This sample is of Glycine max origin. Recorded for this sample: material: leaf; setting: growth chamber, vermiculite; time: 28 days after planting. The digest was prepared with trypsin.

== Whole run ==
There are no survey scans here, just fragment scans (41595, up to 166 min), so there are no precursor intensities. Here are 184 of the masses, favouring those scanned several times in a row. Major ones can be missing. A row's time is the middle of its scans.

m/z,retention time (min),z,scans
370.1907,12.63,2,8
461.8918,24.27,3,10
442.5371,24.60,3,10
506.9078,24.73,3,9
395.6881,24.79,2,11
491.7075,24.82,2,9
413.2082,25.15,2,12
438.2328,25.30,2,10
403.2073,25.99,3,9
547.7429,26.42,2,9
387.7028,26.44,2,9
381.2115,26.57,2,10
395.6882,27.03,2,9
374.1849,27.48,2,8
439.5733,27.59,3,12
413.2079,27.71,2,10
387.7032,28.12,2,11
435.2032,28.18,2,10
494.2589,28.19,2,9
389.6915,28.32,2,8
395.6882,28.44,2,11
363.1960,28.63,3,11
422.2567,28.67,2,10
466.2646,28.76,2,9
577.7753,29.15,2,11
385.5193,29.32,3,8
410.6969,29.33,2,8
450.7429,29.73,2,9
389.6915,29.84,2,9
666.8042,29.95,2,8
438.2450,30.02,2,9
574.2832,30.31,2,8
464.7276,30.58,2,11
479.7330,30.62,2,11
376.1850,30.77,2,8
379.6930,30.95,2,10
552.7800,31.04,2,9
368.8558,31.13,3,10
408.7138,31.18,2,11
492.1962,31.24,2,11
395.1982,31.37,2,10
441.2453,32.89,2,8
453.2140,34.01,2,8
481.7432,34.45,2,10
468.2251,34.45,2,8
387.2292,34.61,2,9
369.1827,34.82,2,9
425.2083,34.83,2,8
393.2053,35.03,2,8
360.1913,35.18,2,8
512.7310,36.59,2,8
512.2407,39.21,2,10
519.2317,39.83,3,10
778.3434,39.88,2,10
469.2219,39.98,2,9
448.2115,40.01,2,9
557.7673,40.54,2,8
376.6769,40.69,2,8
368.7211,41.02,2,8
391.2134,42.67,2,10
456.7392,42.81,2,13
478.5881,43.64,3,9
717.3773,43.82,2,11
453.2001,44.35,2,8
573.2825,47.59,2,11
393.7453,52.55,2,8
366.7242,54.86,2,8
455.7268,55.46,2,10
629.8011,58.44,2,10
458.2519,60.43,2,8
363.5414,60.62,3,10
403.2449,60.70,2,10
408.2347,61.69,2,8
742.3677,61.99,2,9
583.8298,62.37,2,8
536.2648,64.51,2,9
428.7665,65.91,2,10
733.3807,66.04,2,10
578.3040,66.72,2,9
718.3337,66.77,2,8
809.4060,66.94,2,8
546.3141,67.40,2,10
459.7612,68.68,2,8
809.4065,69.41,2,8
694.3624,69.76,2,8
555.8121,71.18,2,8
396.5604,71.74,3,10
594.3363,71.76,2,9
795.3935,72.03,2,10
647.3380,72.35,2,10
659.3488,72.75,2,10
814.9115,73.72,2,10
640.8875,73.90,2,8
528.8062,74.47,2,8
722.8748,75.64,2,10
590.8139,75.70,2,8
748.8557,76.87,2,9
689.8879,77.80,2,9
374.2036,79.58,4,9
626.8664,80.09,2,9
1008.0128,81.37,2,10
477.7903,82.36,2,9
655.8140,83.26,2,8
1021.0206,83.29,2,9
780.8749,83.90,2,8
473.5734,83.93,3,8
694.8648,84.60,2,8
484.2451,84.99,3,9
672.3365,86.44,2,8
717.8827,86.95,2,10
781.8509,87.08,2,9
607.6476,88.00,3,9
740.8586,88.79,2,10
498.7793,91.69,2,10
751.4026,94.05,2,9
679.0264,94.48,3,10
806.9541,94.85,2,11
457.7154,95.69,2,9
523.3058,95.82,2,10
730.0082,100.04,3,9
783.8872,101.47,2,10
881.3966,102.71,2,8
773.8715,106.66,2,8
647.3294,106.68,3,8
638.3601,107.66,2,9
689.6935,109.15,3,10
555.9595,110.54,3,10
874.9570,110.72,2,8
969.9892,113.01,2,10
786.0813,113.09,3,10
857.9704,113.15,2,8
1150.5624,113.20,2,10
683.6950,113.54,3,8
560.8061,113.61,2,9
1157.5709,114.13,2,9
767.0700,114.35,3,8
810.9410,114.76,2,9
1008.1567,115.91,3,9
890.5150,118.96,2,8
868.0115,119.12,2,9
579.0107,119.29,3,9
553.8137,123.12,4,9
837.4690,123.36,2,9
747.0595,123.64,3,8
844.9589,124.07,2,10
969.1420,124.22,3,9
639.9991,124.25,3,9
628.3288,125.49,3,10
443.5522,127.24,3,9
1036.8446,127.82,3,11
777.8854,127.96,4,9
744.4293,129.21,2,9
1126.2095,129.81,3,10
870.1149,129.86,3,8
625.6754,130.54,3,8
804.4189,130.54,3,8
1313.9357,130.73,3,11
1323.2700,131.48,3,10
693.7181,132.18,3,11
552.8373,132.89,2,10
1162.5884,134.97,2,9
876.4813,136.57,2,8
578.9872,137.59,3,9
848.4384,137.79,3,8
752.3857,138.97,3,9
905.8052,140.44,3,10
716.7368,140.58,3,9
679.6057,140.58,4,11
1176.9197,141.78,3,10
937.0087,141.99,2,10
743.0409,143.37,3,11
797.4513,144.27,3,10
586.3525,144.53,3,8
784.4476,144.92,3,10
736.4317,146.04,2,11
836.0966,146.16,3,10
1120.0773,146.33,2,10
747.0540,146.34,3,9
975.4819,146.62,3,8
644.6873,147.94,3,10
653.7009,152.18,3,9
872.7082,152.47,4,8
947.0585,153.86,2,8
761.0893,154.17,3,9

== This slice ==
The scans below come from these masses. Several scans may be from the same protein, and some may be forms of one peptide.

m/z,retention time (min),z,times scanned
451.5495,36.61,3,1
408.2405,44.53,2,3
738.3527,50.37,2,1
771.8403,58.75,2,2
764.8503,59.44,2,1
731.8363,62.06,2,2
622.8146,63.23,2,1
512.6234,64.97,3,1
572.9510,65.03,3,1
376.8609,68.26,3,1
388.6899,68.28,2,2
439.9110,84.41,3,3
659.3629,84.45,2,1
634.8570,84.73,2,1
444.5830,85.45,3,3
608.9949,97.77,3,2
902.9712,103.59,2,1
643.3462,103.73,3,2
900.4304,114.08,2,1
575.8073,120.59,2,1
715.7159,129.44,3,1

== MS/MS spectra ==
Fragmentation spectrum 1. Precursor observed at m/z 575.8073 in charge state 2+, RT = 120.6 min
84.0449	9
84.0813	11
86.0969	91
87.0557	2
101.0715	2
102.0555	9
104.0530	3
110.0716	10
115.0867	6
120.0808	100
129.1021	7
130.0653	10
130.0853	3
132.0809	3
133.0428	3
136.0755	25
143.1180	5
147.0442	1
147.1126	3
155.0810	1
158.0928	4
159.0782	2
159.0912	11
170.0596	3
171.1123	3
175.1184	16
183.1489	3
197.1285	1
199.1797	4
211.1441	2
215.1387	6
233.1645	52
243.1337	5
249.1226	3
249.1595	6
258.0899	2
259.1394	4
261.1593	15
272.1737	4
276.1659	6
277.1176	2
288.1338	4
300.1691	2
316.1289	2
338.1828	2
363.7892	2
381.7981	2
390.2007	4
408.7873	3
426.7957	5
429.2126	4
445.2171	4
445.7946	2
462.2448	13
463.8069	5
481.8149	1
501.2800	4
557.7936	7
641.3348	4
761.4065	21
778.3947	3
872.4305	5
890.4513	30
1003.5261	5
Proposed sequence: FLEWLWTR (prob. 0.99)
Interpreted peaks: 84.0449 -> E-H2O immonium | 86.0969 -> L/I immonium | 102.0555 -> E immonium | 120.0808 -> F immonium | 158.0928 -> y1-NH3 | 159.0912 -> W immonium | 175.1184 -> y1 | 215.1387 -> LE-CO internal | 233.1645 -> a2 | 243.1337 -> LE internal | 259.1394 -> y2-NH3 | 261.1593 -> b2 | 272.1737 -> WL-CO internal | 276.1659 -> y2 | 288.1338 -> WT internal | 300.1691 -> WL internal | 316.1289 -> EW internal | 390.2007 -> b3 | 429.2126 -> LEW internal | 445.2171 -> y3-NH3 | 462.2448 -> y3 | 761.4065 -> y5 | 872.4305 -> y6-H2O | 890.4513 -> y6 | 1003.5261 -> y7

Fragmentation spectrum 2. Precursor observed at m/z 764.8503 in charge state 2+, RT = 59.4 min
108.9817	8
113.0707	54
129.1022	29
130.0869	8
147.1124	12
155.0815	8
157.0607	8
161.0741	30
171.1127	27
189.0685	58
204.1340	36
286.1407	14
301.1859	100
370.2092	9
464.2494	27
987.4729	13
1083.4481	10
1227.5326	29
Proposed sequence: GMIGSSESTTNYPGK (prob. 0.90)
Interpreted peaks: 129.1022 -> y1-H2O | 130.0869 -> y1-NH3 | 147.1124 -> y1 | 155.0815 -> PG internal | 161.0741 -> a2 | 171.1127 -> IG internal | 189.0685 -> b2 | 204.1340 -> y2 | 301.1859 -> y3 | 464.2494 -> y4

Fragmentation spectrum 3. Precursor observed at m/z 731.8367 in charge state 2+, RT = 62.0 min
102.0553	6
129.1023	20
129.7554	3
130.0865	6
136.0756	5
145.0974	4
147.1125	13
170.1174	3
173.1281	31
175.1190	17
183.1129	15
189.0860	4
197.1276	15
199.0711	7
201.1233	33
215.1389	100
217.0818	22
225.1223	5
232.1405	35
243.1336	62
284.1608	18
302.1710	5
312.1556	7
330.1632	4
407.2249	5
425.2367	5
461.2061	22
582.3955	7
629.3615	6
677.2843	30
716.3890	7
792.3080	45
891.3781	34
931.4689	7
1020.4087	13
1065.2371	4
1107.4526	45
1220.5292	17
Proposed sequence: EIISEVDTDNDGR (prob. 0.99)
Interpreted peaks: 102.0553 -> a1 | 173.1281 -> IS-CO internal | 175.1190 -> y1 | 183.1129 -> IS-H2O internal | 189.0860 -> SE-CO internal | 199.0711 -> SE-H2O internal | 201.1233 -> IS internal | 215.1389 -> a2 | 217.0818 -> SE internal | 225.1223 -> b2-H2O | 232.1405 -> y2 | 243.1336 -> b2 | 312.1556 -> ISE-H2O internal | 330.1632 -> ISE internal | 425.2367 -> b4-H2O | 461.2061 -> y4 | 677.2843 -> y6 | 792.3080 -> y7 | 891.3781 -> y8 | 1020.4087 -> y9 | 1107.4526 -> y10 | 1220.5292 -> y11

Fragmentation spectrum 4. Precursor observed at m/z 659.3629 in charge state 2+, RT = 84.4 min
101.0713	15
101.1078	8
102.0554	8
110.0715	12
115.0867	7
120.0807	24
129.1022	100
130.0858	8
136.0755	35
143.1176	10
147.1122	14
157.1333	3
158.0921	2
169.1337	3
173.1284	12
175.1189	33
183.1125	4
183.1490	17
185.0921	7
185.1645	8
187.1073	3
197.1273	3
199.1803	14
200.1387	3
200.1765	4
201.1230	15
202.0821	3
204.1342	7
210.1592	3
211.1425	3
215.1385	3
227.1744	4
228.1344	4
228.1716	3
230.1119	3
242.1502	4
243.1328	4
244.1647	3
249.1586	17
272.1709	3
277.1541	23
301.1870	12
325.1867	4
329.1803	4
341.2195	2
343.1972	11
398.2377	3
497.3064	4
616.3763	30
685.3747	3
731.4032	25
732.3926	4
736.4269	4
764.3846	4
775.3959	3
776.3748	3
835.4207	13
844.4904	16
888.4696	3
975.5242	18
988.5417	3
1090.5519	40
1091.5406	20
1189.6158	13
Proposed sequence: KVDMLDGVSVVR (prob. 0.99)
Interpreted peaks: 101.1078 -> a1 | 158.0921 -> y1-NH3 | 175.1189 -> y1 | 200.1765 -> a2 | 210.1592 -> b2-H2O | 211.1425 -> b2-NH3 | 228.1716 -> b2 | 325.1867 -> b3-H2O | 343.1972 -> b3 | 616.3763 -> y6 | 731.4032 -> y7 | 844.4904 -> y8 | 975.5242 -> y9 | 1090.5519 -> y10 | 1189.6158 -> y11

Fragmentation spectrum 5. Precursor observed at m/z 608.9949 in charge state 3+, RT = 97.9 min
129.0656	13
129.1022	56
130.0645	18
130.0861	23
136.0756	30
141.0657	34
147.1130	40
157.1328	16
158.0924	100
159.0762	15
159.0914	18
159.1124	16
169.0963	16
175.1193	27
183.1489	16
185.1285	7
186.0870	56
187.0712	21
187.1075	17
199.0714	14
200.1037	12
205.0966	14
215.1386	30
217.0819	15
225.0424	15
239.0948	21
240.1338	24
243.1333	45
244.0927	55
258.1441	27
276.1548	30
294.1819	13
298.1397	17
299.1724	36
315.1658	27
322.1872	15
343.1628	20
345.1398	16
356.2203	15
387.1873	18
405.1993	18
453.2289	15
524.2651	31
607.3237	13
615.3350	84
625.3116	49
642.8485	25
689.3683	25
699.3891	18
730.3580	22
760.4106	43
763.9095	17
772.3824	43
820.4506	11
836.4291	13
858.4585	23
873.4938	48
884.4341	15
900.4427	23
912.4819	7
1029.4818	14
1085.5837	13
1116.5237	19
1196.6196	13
Proposed sequence: NALELAQNLKDPIEEK (prob. 0.99)
Interpreted peaks: 129.1022 -> y1-H2O | 130.0861 -> y1-NH3 | 147.1130 -> y1 | 158.0924 -> a2 | 186.0870 -> b2 | 258.1441 -> y2-H2O | 276.1548 -> y2 | 299.1724 -> b3 | 356.2203 -> LEL internal | 387.1873 -> y3-H2O | 405.1993 -> y3 | 524.2651 -> b5-NH3 | 607.3237 -> y10++ | 615.3350 -> y5 | 642.8485 -> y11++ | 699.3891 -> y12++ | 730.3580 -> y6 | 763.9095 -> y13++ | 820.4506 -> y14++ | 836.4291 -> b8-H2O | 858.4585 -> y7 | 1085.5837 -> y9 | 1196.6196 -> y10-NH3
Likely co-fragmented peptide: VSEQFTAMFR/2 at m/z 608.29, with 175.1193 -> y1 | 187.1075 -> b2 | 322.1872 -> y2 | 453.2289 -> y3 | 625.3116 -> y5 | 772.3824 -> y6 | 900.4427 -> y7 | 1029.4818 -> y8 | 1116.5237 -> y9

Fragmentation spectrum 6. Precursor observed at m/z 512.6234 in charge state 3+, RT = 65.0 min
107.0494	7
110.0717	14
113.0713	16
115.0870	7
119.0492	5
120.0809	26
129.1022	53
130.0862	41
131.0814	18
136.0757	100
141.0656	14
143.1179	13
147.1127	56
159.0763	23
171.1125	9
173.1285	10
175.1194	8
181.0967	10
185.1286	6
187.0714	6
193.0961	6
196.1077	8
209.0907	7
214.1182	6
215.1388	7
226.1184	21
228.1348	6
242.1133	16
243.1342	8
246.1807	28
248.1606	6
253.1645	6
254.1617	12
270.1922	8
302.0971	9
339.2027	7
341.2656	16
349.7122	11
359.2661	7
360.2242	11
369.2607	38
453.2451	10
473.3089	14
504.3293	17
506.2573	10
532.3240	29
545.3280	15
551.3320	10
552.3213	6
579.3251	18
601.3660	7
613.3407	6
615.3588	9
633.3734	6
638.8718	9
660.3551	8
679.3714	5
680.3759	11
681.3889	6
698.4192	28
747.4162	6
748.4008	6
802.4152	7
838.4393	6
Proposed sequence: GTTPRPVEPQLNVK (prob. 0.99)
Interpreted peaks: 129.1022 -> y1-H2O | 130.0862 -> y1-NH3 | 131.0814 -> a2 | 141.0656 -> b2-H2O | 147.1127 -> y1 | 159.0763 -> b2 | 242.1133 -> b3-H2O | 246.1807 -> y2 | 339.2027 -> PQL internal | 349.7122 -> y6++ | 360.2242 -> y3 | 453.2451 -> PQLN internal | 473.3089 -> y4 | 579.3251 -> PRPVE internal | 601.3660 -> y5 | 638.8718 -> y11++ | 681.3889 -> y6-NH3 | 698.4192 -> y6 | 838.4393 -> b8

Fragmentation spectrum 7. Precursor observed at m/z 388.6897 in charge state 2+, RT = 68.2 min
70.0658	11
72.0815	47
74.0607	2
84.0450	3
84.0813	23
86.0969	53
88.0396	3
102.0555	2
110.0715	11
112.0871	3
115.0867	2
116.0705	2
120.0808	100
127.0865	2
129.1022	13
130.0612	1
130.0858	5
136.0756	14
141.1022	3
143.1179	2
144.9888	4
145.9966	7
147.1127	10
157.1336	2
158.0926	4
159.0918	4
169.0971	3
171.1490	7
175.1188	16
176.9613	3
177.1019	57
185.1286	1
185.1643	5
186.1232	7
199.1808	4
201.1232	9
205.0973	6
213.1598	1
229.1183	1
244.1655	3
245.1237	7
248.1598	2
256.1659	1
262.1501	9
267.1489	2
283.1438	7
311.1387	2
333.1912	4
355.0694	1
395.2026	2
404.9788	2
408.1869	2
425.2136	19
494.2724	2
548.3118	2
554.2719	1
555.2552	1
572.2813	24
Proposed sequence: no confident match

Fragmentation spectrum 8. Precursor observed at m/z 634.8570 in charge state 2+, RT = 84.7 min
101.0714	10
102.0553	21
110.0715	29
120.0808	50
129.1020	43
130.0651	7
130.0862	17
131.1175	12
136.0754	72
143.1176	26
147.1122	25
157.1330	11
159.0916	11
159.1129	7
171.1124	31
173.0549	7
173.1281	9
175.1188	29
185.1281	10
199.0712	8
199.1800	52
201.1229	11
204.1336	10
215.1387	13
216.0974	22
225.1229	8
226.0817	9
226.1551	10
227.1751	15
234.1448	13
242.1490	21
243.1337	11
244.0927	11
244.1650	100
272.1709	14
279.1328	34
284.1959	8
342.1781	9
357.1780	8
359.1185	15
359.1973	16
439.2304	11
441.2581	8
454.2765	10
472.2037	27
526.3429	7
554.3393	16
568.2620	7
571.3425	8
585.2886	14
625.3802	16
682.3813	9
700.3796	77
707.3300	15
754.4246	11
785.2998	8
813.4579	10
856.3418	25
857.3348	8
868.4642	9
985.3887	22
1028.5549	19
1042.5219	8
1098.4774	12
Proposed sequence: ILDNEIIVDPK (prob. 0.99)
Interpreted peaks: 102.0553 -> E immonium | 129.1020 -> y1-H2O | 130.0862 -> y1-NH3 | 147.1122 -> y1 | 199.1800 -> a2 | 226.1551 -> y2-H2O | 227.1751 -> b2 | 244.1650 -> y2 | 357.1780 -> NEI internal | 359.1185 -> DNE internal | 359.1973 -> y3 | 472.2037 -> LDNE internal | 568.2620 -> b5-NH3 | 571.3425 -> y5 | 585.2886 -> b5 | 813.4579 -> y7 | 1042.5219 -> y9
Likely co-fragmented peptide: RVGAGLAENQSLSEAWSK/3 at m/z 635.00, with 234.1448 -> y2 | 441.2581 -> b5 | 554.3393 -> b6 | 625.3802 -> b7 | 707.3300 -> y6 | 868.4642 -> b9

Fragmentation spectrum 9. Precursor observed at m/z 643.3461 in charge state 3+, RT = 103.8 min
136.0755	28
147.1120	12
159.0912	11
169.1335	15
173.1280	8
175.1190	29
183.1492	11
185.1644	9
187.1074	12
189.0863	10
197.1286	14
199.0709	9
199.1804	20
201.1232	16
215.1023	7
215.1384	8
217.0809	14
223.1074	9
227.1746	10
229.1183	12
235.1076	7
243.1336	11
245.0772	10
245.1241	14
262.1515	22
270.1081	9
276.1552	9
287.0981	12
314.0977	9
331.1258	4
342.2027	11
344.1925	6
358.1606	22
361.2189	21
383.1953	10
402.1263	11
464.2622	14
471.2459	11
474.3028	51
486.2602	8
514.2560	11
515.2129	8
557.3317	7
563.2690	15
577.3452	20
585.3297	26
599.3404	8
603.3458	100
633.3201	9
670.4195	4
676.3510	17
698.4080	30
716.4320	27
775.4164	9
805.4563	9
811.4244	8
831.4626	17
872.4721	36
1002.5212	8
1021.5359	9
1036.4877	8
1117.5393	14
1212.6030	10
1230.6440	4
Proposed sequence: VKDELILDGNDIELVSR (prob. 0.90)
Interpreted peaks: 175.1190 -> y1 | 187.1074 -> VS internal | 201.1232 -> LD-CO internal | 215.1384 -> EL-CO internal | 217.0809 -> DE-CO internal | 229.1183 -> LD internal | 243.1336 -> EL internal | 245.0772 -> DE internal | 245.1241 -> y2-NH3 | 262.1515 -> y2 | 287.0981 -> DGN internal | 344.1925 -> y3-NH3 | 358.1606 -> DEL internal | 361.2189 -> y3 | 402.1263 -> DGND internal | 471.2459 -> DELI internal | 474.3028 -> y4 | 557.3317 -> a5 | 585.3297 -> b5 | 603.3458 -> y5 | 698.4080 -> b6 | 716.4320 -> y6 | 775.4164 -> b14-H2O++ | 831.4626 -> y7 | 1002.5212 -> y9 | 1117.5393 -> y10 | 1212.6030 -> b11 | 1230.6440 -> y11
Likely co-fragmented peptide: ILDATVSENLPVLATDEK/3 at m/z 643.35, with 147.1120 -> y1 | 227.1746 -> b2 | 276.1552 -> y2 | 342.2027 -> b3 | 563.2690 -> y5 | 676.3510 -> y6 | 872.4721 -> y8

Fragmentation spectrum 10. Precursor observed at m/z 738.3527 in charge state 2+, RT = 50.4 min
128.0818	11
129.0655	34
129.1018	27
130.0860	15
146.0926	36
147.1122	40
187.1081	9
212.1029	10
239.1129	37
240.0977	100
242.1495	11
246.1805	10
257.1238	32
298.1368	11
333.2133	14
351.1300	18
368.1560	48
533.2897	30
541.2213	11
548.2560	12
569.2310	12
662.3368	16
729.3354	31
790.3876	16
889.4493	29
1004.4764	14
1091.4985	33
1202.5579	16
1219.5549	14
Proposed sequence: QQQSDVQEAESVK (prob. 0.99)
Interpreted peaks: 129.1018 -> y1-H2O | 130.0860 -> y1-NH3 | 147.1122 -> y1 | 187.1081 -> SV internal | 239.1129 -> b2-H2O | 240.0977 -> b2-NH3 | 246.1805 -> y2 | 257.1238 -> b2 | 333.2133 -> y3 | 368.1560 -> b3-NH3 | 533.2897 -> y5 | 569.2310 -> b5-H2O | 662.3368 -> y6 | 729.3354 -> p-H2O++ | 790.3876 -> y7 | 889.4493 -> y8 | 1004.4764 -> y9 | 1202.5579 -> y11-NH3

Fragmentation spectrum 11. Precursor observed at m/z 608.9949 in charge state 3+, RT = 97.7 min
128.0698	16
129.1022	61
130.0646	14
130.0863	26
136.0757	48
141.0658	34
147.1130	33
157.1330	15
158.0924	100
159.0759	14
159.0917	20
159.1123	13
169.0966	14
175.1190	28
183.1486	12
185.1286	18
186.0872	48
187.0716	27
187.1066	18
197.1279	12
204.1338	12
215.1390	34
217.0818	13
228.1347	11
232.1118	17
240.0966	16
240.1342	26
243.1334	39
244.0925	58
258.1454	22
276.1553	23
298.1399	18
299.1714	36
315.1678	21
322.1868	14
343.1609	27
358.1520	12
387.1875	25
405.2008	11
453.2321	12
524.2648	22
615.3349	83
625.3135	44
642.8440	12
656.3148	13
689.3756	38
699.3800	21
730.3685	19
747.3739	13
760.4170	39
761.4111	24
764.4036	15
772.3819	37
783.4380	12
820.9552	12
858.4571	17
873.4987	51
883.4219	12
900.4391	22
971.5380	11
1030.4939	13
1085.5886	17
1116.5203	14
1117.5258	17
The same precursor as scan 5 and at about the same time. The peaks in common include that scan's y2, y3, y5, y6, y7, y9, y11++ and y12++.
Proposed sequence: NALELAQNLKDPIEEK (prob. 0.99)
Interpreted peaks: 129.1022 -> y1-H2O | 130.0863 -> y1-NH3 | 147.1130 -> y1 | 158.0924 -> a2 | 186.0872 -> b2 | 258.1454 -> y2-H2O | 276.1553 -> y2 | 299.1714 -> b3 | 387.1875 -> y3-H2O | 405.2008 -> y3 | 615.3349 -> y5 | 642.8440 -> y11++ | 699.3800 -> y12++ | 730.3685 -> y6 | 858.4571 -> y7 | 971.5380 -> y8 | 1085.5886 -> y9
Likely co-fragmented peptide: VSEQFTAMFR/2 at m/z 608.29, with 175.1190 -> y1 | 187.1066 -> b2 | 322.1868 -> y2 | 524.2648 -> y4 | 625.3135 -> y5 | 772.3819 -> y6 | 900.4391 -> y7 | 1116.5203 -> y9

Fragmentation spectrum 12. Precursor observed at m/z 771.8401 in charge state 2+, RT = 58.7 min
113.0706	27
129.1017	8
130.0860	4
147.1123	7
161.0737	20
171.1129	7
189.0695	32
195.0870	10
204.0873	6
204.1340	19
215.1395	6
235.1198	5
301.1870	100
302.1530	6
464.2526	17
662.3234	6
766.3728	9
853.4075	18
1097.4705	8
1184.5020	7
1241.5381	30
Proposed sequence: GMIGSDESSTNYPGK (prob. 0.99)
Interpreted peaks: 129.1017 -> y1-H2O | 130.0860 -> y1-NH3 | 147.1123 -> y1 | 161.0737 -> a2 | 171.1129 -> IG internal | 189.0695 -> b2 | 204.1340 -> y2 | 301.1870 -> y3 | 302.1530 -> b3 | 464.2526 -> y4 | 662.3234 -> y6-NH3 | 766.3728 -> y7 | 853.4075 -> y8 | 1097.4705 -> y10 | 1184.5020 -> y11 | 1241.5381 -> y12

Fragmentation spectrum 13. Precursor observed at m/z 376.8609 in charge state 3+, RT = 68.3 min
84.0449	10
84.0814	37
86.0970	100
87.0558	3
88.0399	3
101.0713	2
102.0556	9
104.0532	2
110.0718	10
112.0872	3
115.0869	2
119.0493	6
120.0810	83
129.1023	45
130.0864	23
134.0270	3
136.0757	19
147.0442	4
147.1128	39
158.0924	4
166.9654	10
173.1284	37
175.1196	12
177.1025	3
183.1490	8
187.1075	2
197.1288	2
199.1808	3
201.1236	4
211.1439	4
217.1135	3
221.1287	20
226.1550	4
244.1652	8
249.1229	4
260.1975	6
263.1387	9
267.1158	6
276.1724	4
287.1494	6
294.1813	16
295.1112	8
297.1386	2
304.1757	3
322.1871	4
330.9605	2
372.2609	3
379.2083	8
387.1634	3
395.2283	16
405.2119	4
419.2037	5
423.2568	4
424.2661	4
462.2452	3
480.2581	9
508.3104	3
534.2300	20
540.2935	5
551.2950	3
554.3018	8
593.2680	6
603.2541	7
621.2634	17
Proposed sequence: FRDDSLTFK (prob. 0.99)
Interpreted peaks: 84.0814 -> K-NH3 immonium | 86.0970 -> L/I immonium | 88.0399 -> D immonium | 112.0872 -> R-NH3 immonium | 120.0810 -> F immonium | 129.1023 -> y1-H2O | 130.0864 -> y1-NH3 | 147.1128 -> y1 | 173.1284 -> SL-CO internal | 201.1236 -> SL internal | 221.1287 -> TF-CO internal | 249.1229 -> TF internal | 276.1724 -> y2-H2O | 287.1494 -> b2-NH3 | 294.1813 -> y2 | 304.1757 -> b2 | 387.1634 -> RDD internal | 395.2283 -> y3 | 419.2037 -> b3 | 508.3104 -> y4 | 534.2300 -> b4 | 593.2680 -> a5 | 603.2541 -> b5-H2O | 621.2634 -> b5

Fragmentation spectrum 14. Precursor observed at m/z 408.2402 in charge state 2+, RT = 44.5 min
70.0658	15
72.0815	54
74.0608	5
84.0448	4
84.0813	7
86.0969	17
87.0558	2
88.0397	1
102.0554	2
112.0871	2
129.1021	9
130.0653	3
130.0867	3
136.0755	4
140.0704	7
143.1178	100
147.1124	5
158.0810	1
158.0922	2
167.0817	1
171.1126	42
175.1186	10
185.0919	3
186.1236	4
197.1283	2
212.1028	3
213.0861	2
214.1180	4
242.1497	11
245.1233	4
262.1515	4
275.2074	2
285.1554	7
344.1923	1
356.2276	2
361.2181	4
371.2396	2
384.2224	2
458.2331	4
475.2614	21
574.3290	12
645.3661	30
Proposed sequence: unidentified

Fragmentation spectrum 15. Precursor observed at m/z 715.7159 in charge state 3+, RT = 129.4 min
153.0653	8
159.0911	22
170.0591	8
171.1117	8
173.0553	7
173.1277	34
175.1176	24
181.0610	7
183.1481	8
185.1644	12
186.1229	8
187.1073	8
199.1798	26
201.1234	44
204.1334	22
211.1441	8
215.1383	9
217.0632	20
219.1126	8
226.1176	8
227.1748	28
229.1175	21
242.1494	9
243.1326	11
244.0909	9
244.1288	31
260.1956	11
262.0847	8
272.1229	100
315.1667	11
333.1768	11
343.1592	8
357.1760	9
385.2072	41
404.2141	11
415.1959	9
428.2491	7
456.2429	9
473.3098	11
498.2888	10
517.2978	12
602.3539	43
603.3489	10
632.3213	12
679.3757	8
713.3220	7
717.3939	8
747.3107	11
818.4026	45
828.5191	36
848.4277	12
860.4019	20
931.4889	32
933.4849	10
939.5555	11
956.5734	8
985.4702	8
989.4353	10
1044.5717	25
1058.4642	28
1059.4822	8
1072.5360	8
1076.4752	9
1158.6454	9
Proposed sequence: DKGTEESLESLQILENVLK (prob. 0.99)
Interpreted peaks: 226.1176 -> b2-H2O | 244.1288 -> b2 | 260.1956 -> y2 | 343.1592 -> ENV internal | 357.1760 -> LEN internal | 456.2429 -> LENV internal | 473.3098 -> y4 | 602.3539 -> y5 | 747.3107 -> b7 | 828.5191 -> y7 | 860.4019 -> b8 | 939.5555 -> y8-NH3 | 956.5734 -> y8 | 989.4353 -> b9 | 1058.4642 -> b10-H2O | 1076.4752 -> b10

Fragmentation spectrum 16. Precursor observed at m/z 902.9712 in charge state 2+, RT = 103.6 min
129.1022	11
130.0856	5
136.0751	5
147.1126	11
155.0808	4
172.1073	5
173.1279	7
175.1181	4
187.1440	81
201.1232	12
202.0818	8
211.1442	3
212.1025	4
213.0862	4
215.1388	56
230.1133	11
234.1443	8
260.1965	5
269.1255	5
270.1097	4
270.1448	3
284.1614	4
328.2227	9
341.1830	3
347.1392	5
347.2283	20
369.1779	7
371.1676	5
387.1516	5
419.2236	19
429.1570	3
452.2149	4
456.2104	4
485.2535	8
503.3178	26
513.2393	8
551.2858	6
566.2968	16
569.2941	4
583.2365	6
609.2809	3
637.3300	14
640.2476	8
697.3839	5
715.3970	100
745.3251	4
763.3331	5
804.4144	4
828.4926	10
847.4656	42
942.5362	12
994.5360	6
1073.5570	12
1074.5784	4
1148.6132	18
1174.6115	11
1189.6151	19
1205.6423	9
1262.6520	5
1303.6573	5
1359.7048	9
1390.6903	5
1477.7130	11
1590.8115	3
Proposed sequence: TILSSETMNIPDGVSIK (prob. 0.99)
Interpreted peaks: 129.1022 -> y1-H2O | 130.0856 -> y1-NH3 | 147.1126 -> y1 | 173.1279 -> LS-CO internal | 187.1440 -> a2 | 201.1232 -> LS internal | 211.1442 -> IP internal | 213.0862 -> PD internal | 215.1388 -> b2 | 260.1965 -> y2 | 270.1097 -> PDG internal | 328.2227 -> b3 | 347.1392 -> TMN internal | 347.2283 -> y3 | 369.1779 -> PDGV internal | 456.2104 -> PDGVS internal | 503.3178 -> y5 | 569.2941 -> PDGVSI internal | 697.3839 -> y7-H2O | 715.3970 -> y7 | 1073.5570 -> y10 | 1174.6115 -> y11 | 1303.6573 -> y12 | 1390.6903 -> y13 | 1477.7130 -> y14 | 1590.8115 -> y15

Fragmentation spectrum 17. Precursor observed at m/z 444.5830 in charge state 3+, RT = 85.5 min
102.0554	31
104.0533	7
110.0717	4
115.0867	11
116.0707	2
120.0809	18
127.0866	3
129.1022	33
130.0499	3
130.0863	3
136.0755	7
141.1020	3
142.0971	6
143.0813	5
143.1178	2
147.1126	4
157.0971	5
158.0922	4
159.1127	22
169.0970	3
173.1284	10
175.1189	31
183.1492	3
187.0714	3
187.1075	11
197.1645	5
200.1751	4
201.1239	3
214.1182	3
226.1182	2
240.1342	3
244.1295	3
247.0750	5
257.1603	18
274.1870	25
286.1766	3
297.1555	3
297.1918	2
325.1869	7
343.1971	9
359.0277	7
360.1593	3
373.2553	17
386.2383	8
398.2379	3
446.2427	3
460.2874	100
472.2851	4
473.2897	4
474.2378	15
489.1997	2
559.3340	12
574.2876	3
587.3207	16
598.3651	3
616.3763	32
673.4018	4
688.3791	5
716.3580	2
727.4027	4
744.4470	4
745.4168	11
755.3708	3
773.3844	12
Proposed sequence: KVDMLEGVSVVR (prob. 0.98)
Interpreted peaks: 102.0554 -> E immonium | 104.0533 -> M immonium | 129.1022 -> GV-CO internal | 157.0971 -> GV internal | 158.0922 -> y1-NH3 | 159.1127 -> VS-CO internal | 169.0970 -> VS-H2O internal | 175.1189 -> y1 | 187.0714 -> EG internal | 187.1075 -> VS internal | 200.1751 -> a2 | 226.1182 -> GVS-H2O internal | 244.1295 -> GVS internal | 247.0750 -> DM internal | 257.1603 -> y2-NH3 | 274.1870 -> y2 | 286.1766 -> VSV internal | 325.1869 -> b3-H2O | 343.1971 -> b3 | 360.1593 -> DML internal | 373.2553 -> y3 | 446.2427 -> a4 | 460.2874 -> y4 | 474.2378 -> b4 | 489.1997 -> DMLE internal | 587.3207 -> b5 | 598.3651 -> y6-H2O | 616.3763 -> y6 | 716.3580 -> b6 | 727.4027 -> y7-H2O | 745.4168 -> y7 | 755.3708 -> b7-H2O | 773.3844 -> b7

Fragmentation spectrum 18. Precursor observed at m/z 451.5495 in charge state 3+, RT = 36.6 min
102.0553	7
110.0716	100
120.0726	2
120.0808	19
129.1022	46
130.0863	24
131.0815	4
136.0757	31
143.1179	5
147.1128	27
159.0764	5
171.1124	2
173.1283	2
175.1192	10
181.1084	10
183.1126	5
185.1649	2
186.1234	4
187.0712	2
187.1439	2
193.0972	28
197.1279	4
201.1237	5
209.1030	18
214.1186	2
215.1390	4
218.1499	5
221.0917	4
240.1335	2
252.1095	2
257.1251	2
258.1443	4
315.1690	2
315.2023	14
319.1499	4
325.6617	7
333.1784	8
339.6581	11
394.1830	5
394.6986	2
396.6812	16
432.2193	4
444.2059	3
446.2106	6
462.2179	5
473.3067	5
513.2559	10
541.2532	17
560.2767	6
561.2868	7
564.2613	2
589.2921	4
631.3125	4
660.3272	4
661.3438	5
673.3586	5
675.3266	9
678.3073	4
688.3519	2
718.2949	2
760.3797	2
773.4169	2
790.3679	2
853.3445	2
Proposed sequence: HAQGFHNVEGEK (prob. 0.99)
Interpreted peaks: 102.0553 -> E immonium | 110.0716 -> H immonium | 120.0808 -> F immonium | 129.1022 -> y1-H2O | 130.0863 -> y1-NH3 | 147.1128 -> y1 | 159.0764 -> EG-CO internal | 181.1084 -> a2 | 186.1234 -> NV-CO internal | 187.0712 -> EG internal | 209.1030 -> b2 | 214.1186 -> NV internal | 252.1095 -> HN internal | 257.1251 -> AQG internal | 258.1443 -> y2-H2O | 315.1690 -> y3-H2O | 319.1499 -> b3-H2O | 333.1784 -> y3 | 339.6581 -> b6++ | 394.1830 -> b4 | 396.6812 -> b7++ | 444.2059 -> y4-H2O | 446.2106 -> b8++ | 462.2179 -> y4 | 513.2559 -> a5 | 541.2532 -> b5 | 561.2868 -> y5 | 564.2613 -> y10-NH3++ | 675.3266 -> y6 | 678.3073 -> b6

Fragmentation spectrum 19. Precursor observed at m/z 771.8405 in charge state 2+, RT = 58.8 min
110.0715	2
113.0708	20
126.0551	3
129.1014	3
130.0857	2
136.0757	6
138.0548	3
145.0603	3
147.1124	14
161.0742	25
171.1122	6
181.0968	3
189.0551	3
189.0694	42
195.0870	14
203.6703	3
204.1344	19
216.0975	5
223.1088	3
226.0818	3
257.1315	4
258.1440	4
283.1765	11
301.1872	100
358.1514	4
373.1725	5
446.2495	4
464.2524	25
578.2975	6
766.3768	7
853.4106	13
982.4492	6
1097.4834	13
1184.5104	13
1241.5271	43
Same precursor as scan 12 and at about the same time. Shared peaks include that scan's y2, y3, y4, y7, y8, y10, y11 and y12.
Proposed sequence: GMIGSDESSTNYPGK (prob. 0.99)
Interpreted peaks: 129.1014 -> y1-H2O | 130.0857 -> y1-NH3 | 136.0757 -> Y immonium | 145.0603 -> GS internal | 147.1124 -> y1 | 161.0742 -> a2 | 171.1122 -> IG internal | 189.0694 -> b2 | 204.1344 -> y2 | 216.0975 -> TN internal | 258.1440 -> IGS internal | 283.1765 -> y3-H2O | 301.1872 -> y3 | 373.1725 -> IGSD internal | 464.2524 -> y4 | 578.2975 -> y5 | 766.3768 -> y7 | 853.4106 -> y8 | 982.4492 -> y9 | 1097.4834 -> y10 | 1184.5104 -> y11 | 1241.5271 -> y12

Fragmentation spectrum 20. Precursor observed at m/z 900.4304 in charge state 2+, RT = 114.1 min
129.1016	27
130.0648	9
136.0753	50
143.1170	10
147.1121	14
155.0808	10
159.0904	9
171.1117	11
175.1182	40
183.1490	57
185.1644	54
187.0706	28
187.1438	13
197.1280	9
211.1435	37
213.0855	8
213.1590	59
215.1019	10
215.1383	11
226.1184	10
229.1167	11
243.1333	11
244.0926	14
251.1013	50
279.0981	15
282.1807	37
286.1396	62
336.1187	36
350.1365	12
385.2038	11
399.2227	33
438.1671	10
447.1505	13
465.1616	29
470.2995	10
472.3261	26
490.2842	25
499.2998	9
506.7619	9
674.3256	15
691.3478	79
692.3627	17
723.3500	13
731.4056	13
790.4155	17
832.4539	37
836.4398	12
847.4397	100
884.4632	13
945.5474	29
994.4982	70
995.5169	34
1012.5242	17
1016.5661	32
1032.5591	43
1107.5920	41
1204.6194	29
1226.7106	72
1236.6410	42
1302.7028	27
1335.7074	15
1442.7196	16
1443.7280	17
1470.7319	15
Proposed sequence: DYGEVELFGVGGSPFAR (prob. 0.99)
Interpreted peaks: 136.0753 -> Y immonium | 175.1182 -> y1 | 251.1013 -> a2 | 279.0981 -> b2 | 286.1396 -> GEV internal | 336.1187 -> b3 | 350.1365 -> YGE internal | 447.1505 -> b4-H2O | 465.1616 -> b4 | 490.2842 -> y4 | 674.3256 -> y7-NH3 | 691.3478 -> y7 | 790.4155 -> y8 | 847.4397 -> y9 | 994.4982 -> y10 | 1107.5920 -> y11 | 1236.6410 -> y12 | 1335.7074 -> y13
Likely co-fragmented peptide: GFERPSPIQEESIPIALTGSDILAR/3 at m/z 899.48, with 472.3261 -> y4 | 731.4056 -> y7 | 832.4539 -> y8 | 884.4632 -> b8 | 1012.5242 -> b9 | 1016.5661 -> y10 | 1226.7106 -> y12

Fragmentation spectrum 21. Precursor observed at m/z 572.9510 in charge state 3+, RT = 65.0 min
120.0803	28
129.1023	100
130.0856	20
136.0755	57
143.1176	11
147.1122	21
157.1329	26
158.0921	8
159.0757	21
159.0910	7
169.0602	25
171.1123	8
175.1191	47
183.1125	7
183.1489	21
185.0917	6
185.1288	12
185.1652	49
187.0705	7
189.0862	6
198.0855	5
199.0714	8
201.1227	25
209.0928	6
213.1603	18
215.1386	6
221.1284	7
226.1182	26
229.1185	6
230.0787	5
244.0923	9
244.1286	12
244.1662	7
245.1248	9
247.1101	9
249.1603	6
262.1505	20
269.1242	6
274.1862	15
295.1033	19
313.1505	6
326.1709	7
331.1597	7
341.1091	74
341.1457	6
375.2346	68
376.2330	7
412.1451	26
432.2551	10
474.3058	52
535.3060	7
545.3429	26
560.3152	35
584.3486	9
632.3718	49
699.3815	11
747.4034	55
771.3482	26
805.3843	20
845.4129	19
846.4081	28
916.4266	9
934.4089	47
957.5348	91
Proposed sequence: EGGDASDKPIDSAVLSR (prob. 0.99)
Interpreted peaks: 143.1176 -> AV-CO internal | 158.0921 -> y1-NH3 | 159.0757 -> a2 | 169.0602 -> b2-H2O | 171.1123 -> AV internal | 175.1191 -> y1 | 183.1125 -> LS-H2O internal | 185.1652 -> VL-CO internal | 187.0705 -> b2 | 201.1227 -> LS internal | 213.1603 -> VL internal | 229.1185 -> ID internal | 230.0787 -> GGD internal | 244.0923 -> b3 | 244.1286 -> DK internal | 245.1248 -> y2-NH3 | 262.1505 -> y2 | 313.1505 -> SDK-H2O internal | 326.1709 -> PID internal | 331.1597 -> SDK internal | 341.1091 -> b4-H2O | 375.2346 -> y3 | 412.1451 -> b5-H2O | 474.3058 -> y4 | 545.3429 -> y5 | 632.3718 -> y6 | 747.4034 -> y7 | 957.5348 -> y9

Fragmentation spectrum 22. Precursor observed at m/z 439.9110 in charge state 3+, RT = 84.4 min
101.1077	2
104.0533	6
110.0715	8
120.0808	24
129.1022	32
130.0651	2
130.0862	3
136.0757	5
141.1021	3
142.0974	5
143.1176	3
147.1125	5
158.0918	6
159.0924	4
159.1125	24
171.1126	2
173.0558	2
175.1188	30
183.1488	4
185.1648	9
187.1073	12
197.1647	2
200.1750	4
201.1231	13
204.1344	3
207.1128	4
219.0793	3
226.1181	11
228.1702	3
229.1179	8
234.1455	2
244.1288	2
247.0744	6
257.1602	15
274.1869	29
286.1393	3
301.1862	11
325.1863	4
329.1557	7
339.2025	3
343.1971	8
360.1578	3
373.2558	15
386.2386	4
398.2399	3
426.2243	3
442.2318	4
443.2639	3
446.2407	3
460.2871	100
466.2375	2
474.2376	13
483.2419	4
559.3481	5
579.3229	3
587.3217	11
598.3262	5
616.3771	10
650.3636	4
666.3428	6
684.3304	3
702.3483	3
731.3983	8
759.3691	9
The same neutral mass as scan 4, in a different charge state and at about the same time. The peaks in common include scan 4's b2, b3, y1, y6 and y7.
Proposed sequence: KVDMLDGVSVVR (prob. 0.99)
Interpreted peaks: 101.1077 -> a1 | 104.0533 -> M immonium | 158.0918 -> y1-NH3 | 159.1125 -> VS-CO internal | 173.0558 -> DG internal | 175.1188 -> y1 | 187.1073 -> VS internal | 200.1750 -> a2 | 201.1231 -> LD-CO internal | 219.0793 -> DM-CO internal | 226.1181 -> GVS-H2O internal | 228.1702 -> b2 | 229.1179 -> LD internal | 244.1288 -> GVS internal | 247.0744 -> DM internal | 257.1602 -> y2-NH3 | 274.1869 -> y2 | 286.1393 -> LDG internal | 325.1863 -> b3-H2O | 343.1971 -> b3 | 360.1578 -> DML internal | 373.2558 -> y3 | 443.2639 -> y4-NH3 | 446.2407 -> a4 | 460.2871 -> y4 | 474.2376 -> b4 | 587.3217 -> b5 | 616.3771 -> y6 | 702.3483 -> b6 | 731.3983 -> y7 | 759.3691 -> b7

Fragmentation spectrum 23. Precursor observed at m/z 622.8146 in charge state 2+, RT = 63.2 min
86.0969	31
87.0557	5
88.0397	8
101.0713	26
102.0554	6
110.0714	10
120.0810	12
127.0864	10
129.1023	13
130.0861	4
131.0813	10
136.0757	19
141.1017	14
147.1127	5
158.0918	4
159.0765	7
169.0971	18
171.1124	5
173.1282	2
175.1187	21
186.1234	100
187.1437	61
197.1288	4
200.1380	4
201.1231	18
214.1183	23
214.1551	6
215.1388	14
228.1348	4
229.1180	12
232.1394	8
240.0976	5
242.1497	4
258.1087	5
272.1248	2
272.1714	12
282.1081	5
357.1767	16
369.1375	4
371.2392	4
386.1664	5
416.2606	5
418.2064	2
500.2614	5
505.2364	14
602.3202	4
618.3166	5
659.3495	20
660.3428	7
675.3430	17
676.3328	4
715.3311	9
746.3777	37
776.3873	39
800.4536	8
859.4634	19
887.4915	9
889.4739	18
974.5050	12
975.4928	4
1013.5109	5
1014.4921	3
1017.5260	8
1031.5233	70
Proposed sequence: NVGDLSGGELQR (prob. 0.99)
Interpreted peaks: 86.0969 -> L/I immonium | 87.0557 -> a1 | 88.0397 -> D immonium | 101.0713 -> Q immonium | 102.0554 -> E immonium | 158.0918 -> y1-NH3 | 173.1282 -> LS-CO internal | 175.1187 -> y1 | 186.1234 -> a2 | 201.1231 -> LS internal | 214.1183 -> b2 | 214.1551 -> LQ-CO internal | 242.1497 -> LQ internal | 272.1248 -> VGD internal | 369.1375 -> b4-NH3 | 386.1664 -> b4 | 416.2606 -> y3 | 602.3202 -> y5 | 659.3495 -> y6 | 746.3777 -> y7 | 859.4634 -> y8 | 1014.4921 -> y10-NH3
Likely co-fragmented peptide: VEQLTGLSGEGR/2 at m/z 623.32, with 229.1180 -> b2 | 232.1394 -> y2 | 357.1767 -> b3 | 418.2064 -> y4 | 505.2364 -> y5 | 618.3166 -> y6 | 675.3430 -> y7 | 776.3873 -> y8 | 889.4739 -> y9 | 1017.5260 -> y10

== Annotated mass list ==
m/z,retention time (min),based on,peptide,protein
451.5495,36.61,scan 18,HAQGFHNVEGEK,PGM
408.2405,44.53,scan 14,unassigned,-
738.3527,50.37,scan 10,QQQSDVQEAESVK,"NAD(P)H-quinone oxidoreductase subunit M, chloroplastic (I1KAF2)"
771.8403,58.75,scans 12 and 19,GMIGSDESSTNYPGK,PGM
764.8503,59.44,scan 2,GMIGSSESTTNYPGK,a variant or close relative of PGM
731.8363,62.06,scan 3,EIISEVDTDNDGR,non-specific serine/threonine protein kinase (A0A0R0JFP2)
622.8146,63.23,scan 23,NVGDLSGGELQR,ABC transporter E family member 2 (I1LIG5)
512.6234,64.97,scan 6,GTTPRPVEPQLNVK,"NAD(P)H-quinone oxidoreductase subunit M, chloroplastic (I1KAF2)"
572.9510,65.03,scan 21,EGGDASDKPIDSAVLSR,non-specific serine/threonine protein kinase (A0A0R0JFP2)
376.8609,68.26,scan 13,FRDDSLTFK,ABC transporter E family member 2 (I1LIG5)
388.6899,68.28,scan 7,unassigned,-
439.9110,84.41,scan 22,KVDMLDGVSVVR,a variant or close relative of Large ribosomal subunit protein uL6 alpha-beta domain-containing protein (C6TJH2)
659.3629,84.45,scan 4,KVDMLDGVSVVR,a variant or close relative of Large ribosomal subunit protein uL6 alpha-beta domain-containing protein (C6TJH2)
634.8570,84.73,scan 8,ILDNEIIVDPK,Uncharacterized protein (C6TK03)
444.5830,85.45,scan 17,KVDMLEGVSVVR,Large ribosomal subunit protein uL6 alpha-beta domain-containing protein (C6TJH2)
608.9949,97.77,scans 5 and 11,NALELAQNLKDPIEEK,Uncharacterized protein (C6TK03)
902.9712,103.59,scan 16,TILSSETMNIPDGVSIK,Large ribosomal subunit protein uL6 alpha-beta domain-containing protein (C6TJH2)
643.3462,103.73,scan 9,VKDELILDGNDIELVSR,a variant or close relative of Large ribosomal subunit protein uL6 alpha-beta domain-containing protein (C6TJH2)
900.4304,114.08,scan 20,DYGEVELFGVGGSPFAR,glutathione transferase (C6SY26)
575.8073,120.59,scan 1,FLEWLWTR,PGM
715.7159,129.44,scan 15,DKGTEESLESLQILENVLK,glutathione transferase (C6SY26)

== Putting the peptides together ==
- Scans 1, 2, 12, 18 and 19: 4 peptides of Phosphoglycerate mutase-like protein (PGM, A0A0R0K672) or of its close relatives.
- Scans 3 and 21: 2 peptides of non-specific serine/threonine protein kinase (LOC100816859, A0A0R0JFP2). These scans cover residues 341-357 and 496-508 of its 529 residues.
- Scans 4, 9, 16, 17 and 22: 4 peptides of Large ribosomal subunit protein uL6 alpha-beta domain-containing protein (LOC100810611, C6TJH2) or of its close relatives.
- Scans 5, 8 and 11: 2 peptides of Uncharacterized protein (LOC100818487, C6TK03). These scans cover residues 170-180 and 209-224 of its 297 residues.
- Scans 6 and 10: 2 peptides of NAD(P)H-quinone oxidoreductase subunit M, chloroplastic (GLYMA_06G118000, I1KAF2). These scans cover residues 37-49 and 69-82 of its 218 residues.
- Scans 13 and 23: 2 peptides of ABC transporter E family member 2 (LOC100797423, I1LIG5). These scans cover residues 213-224 and 324-332 of its 606 residues.
- Scans 15 and 20: 2 peptides of glutathione transferase (C6SY26). These scans cover residues 4-20 and 126-144 of its 232 residues.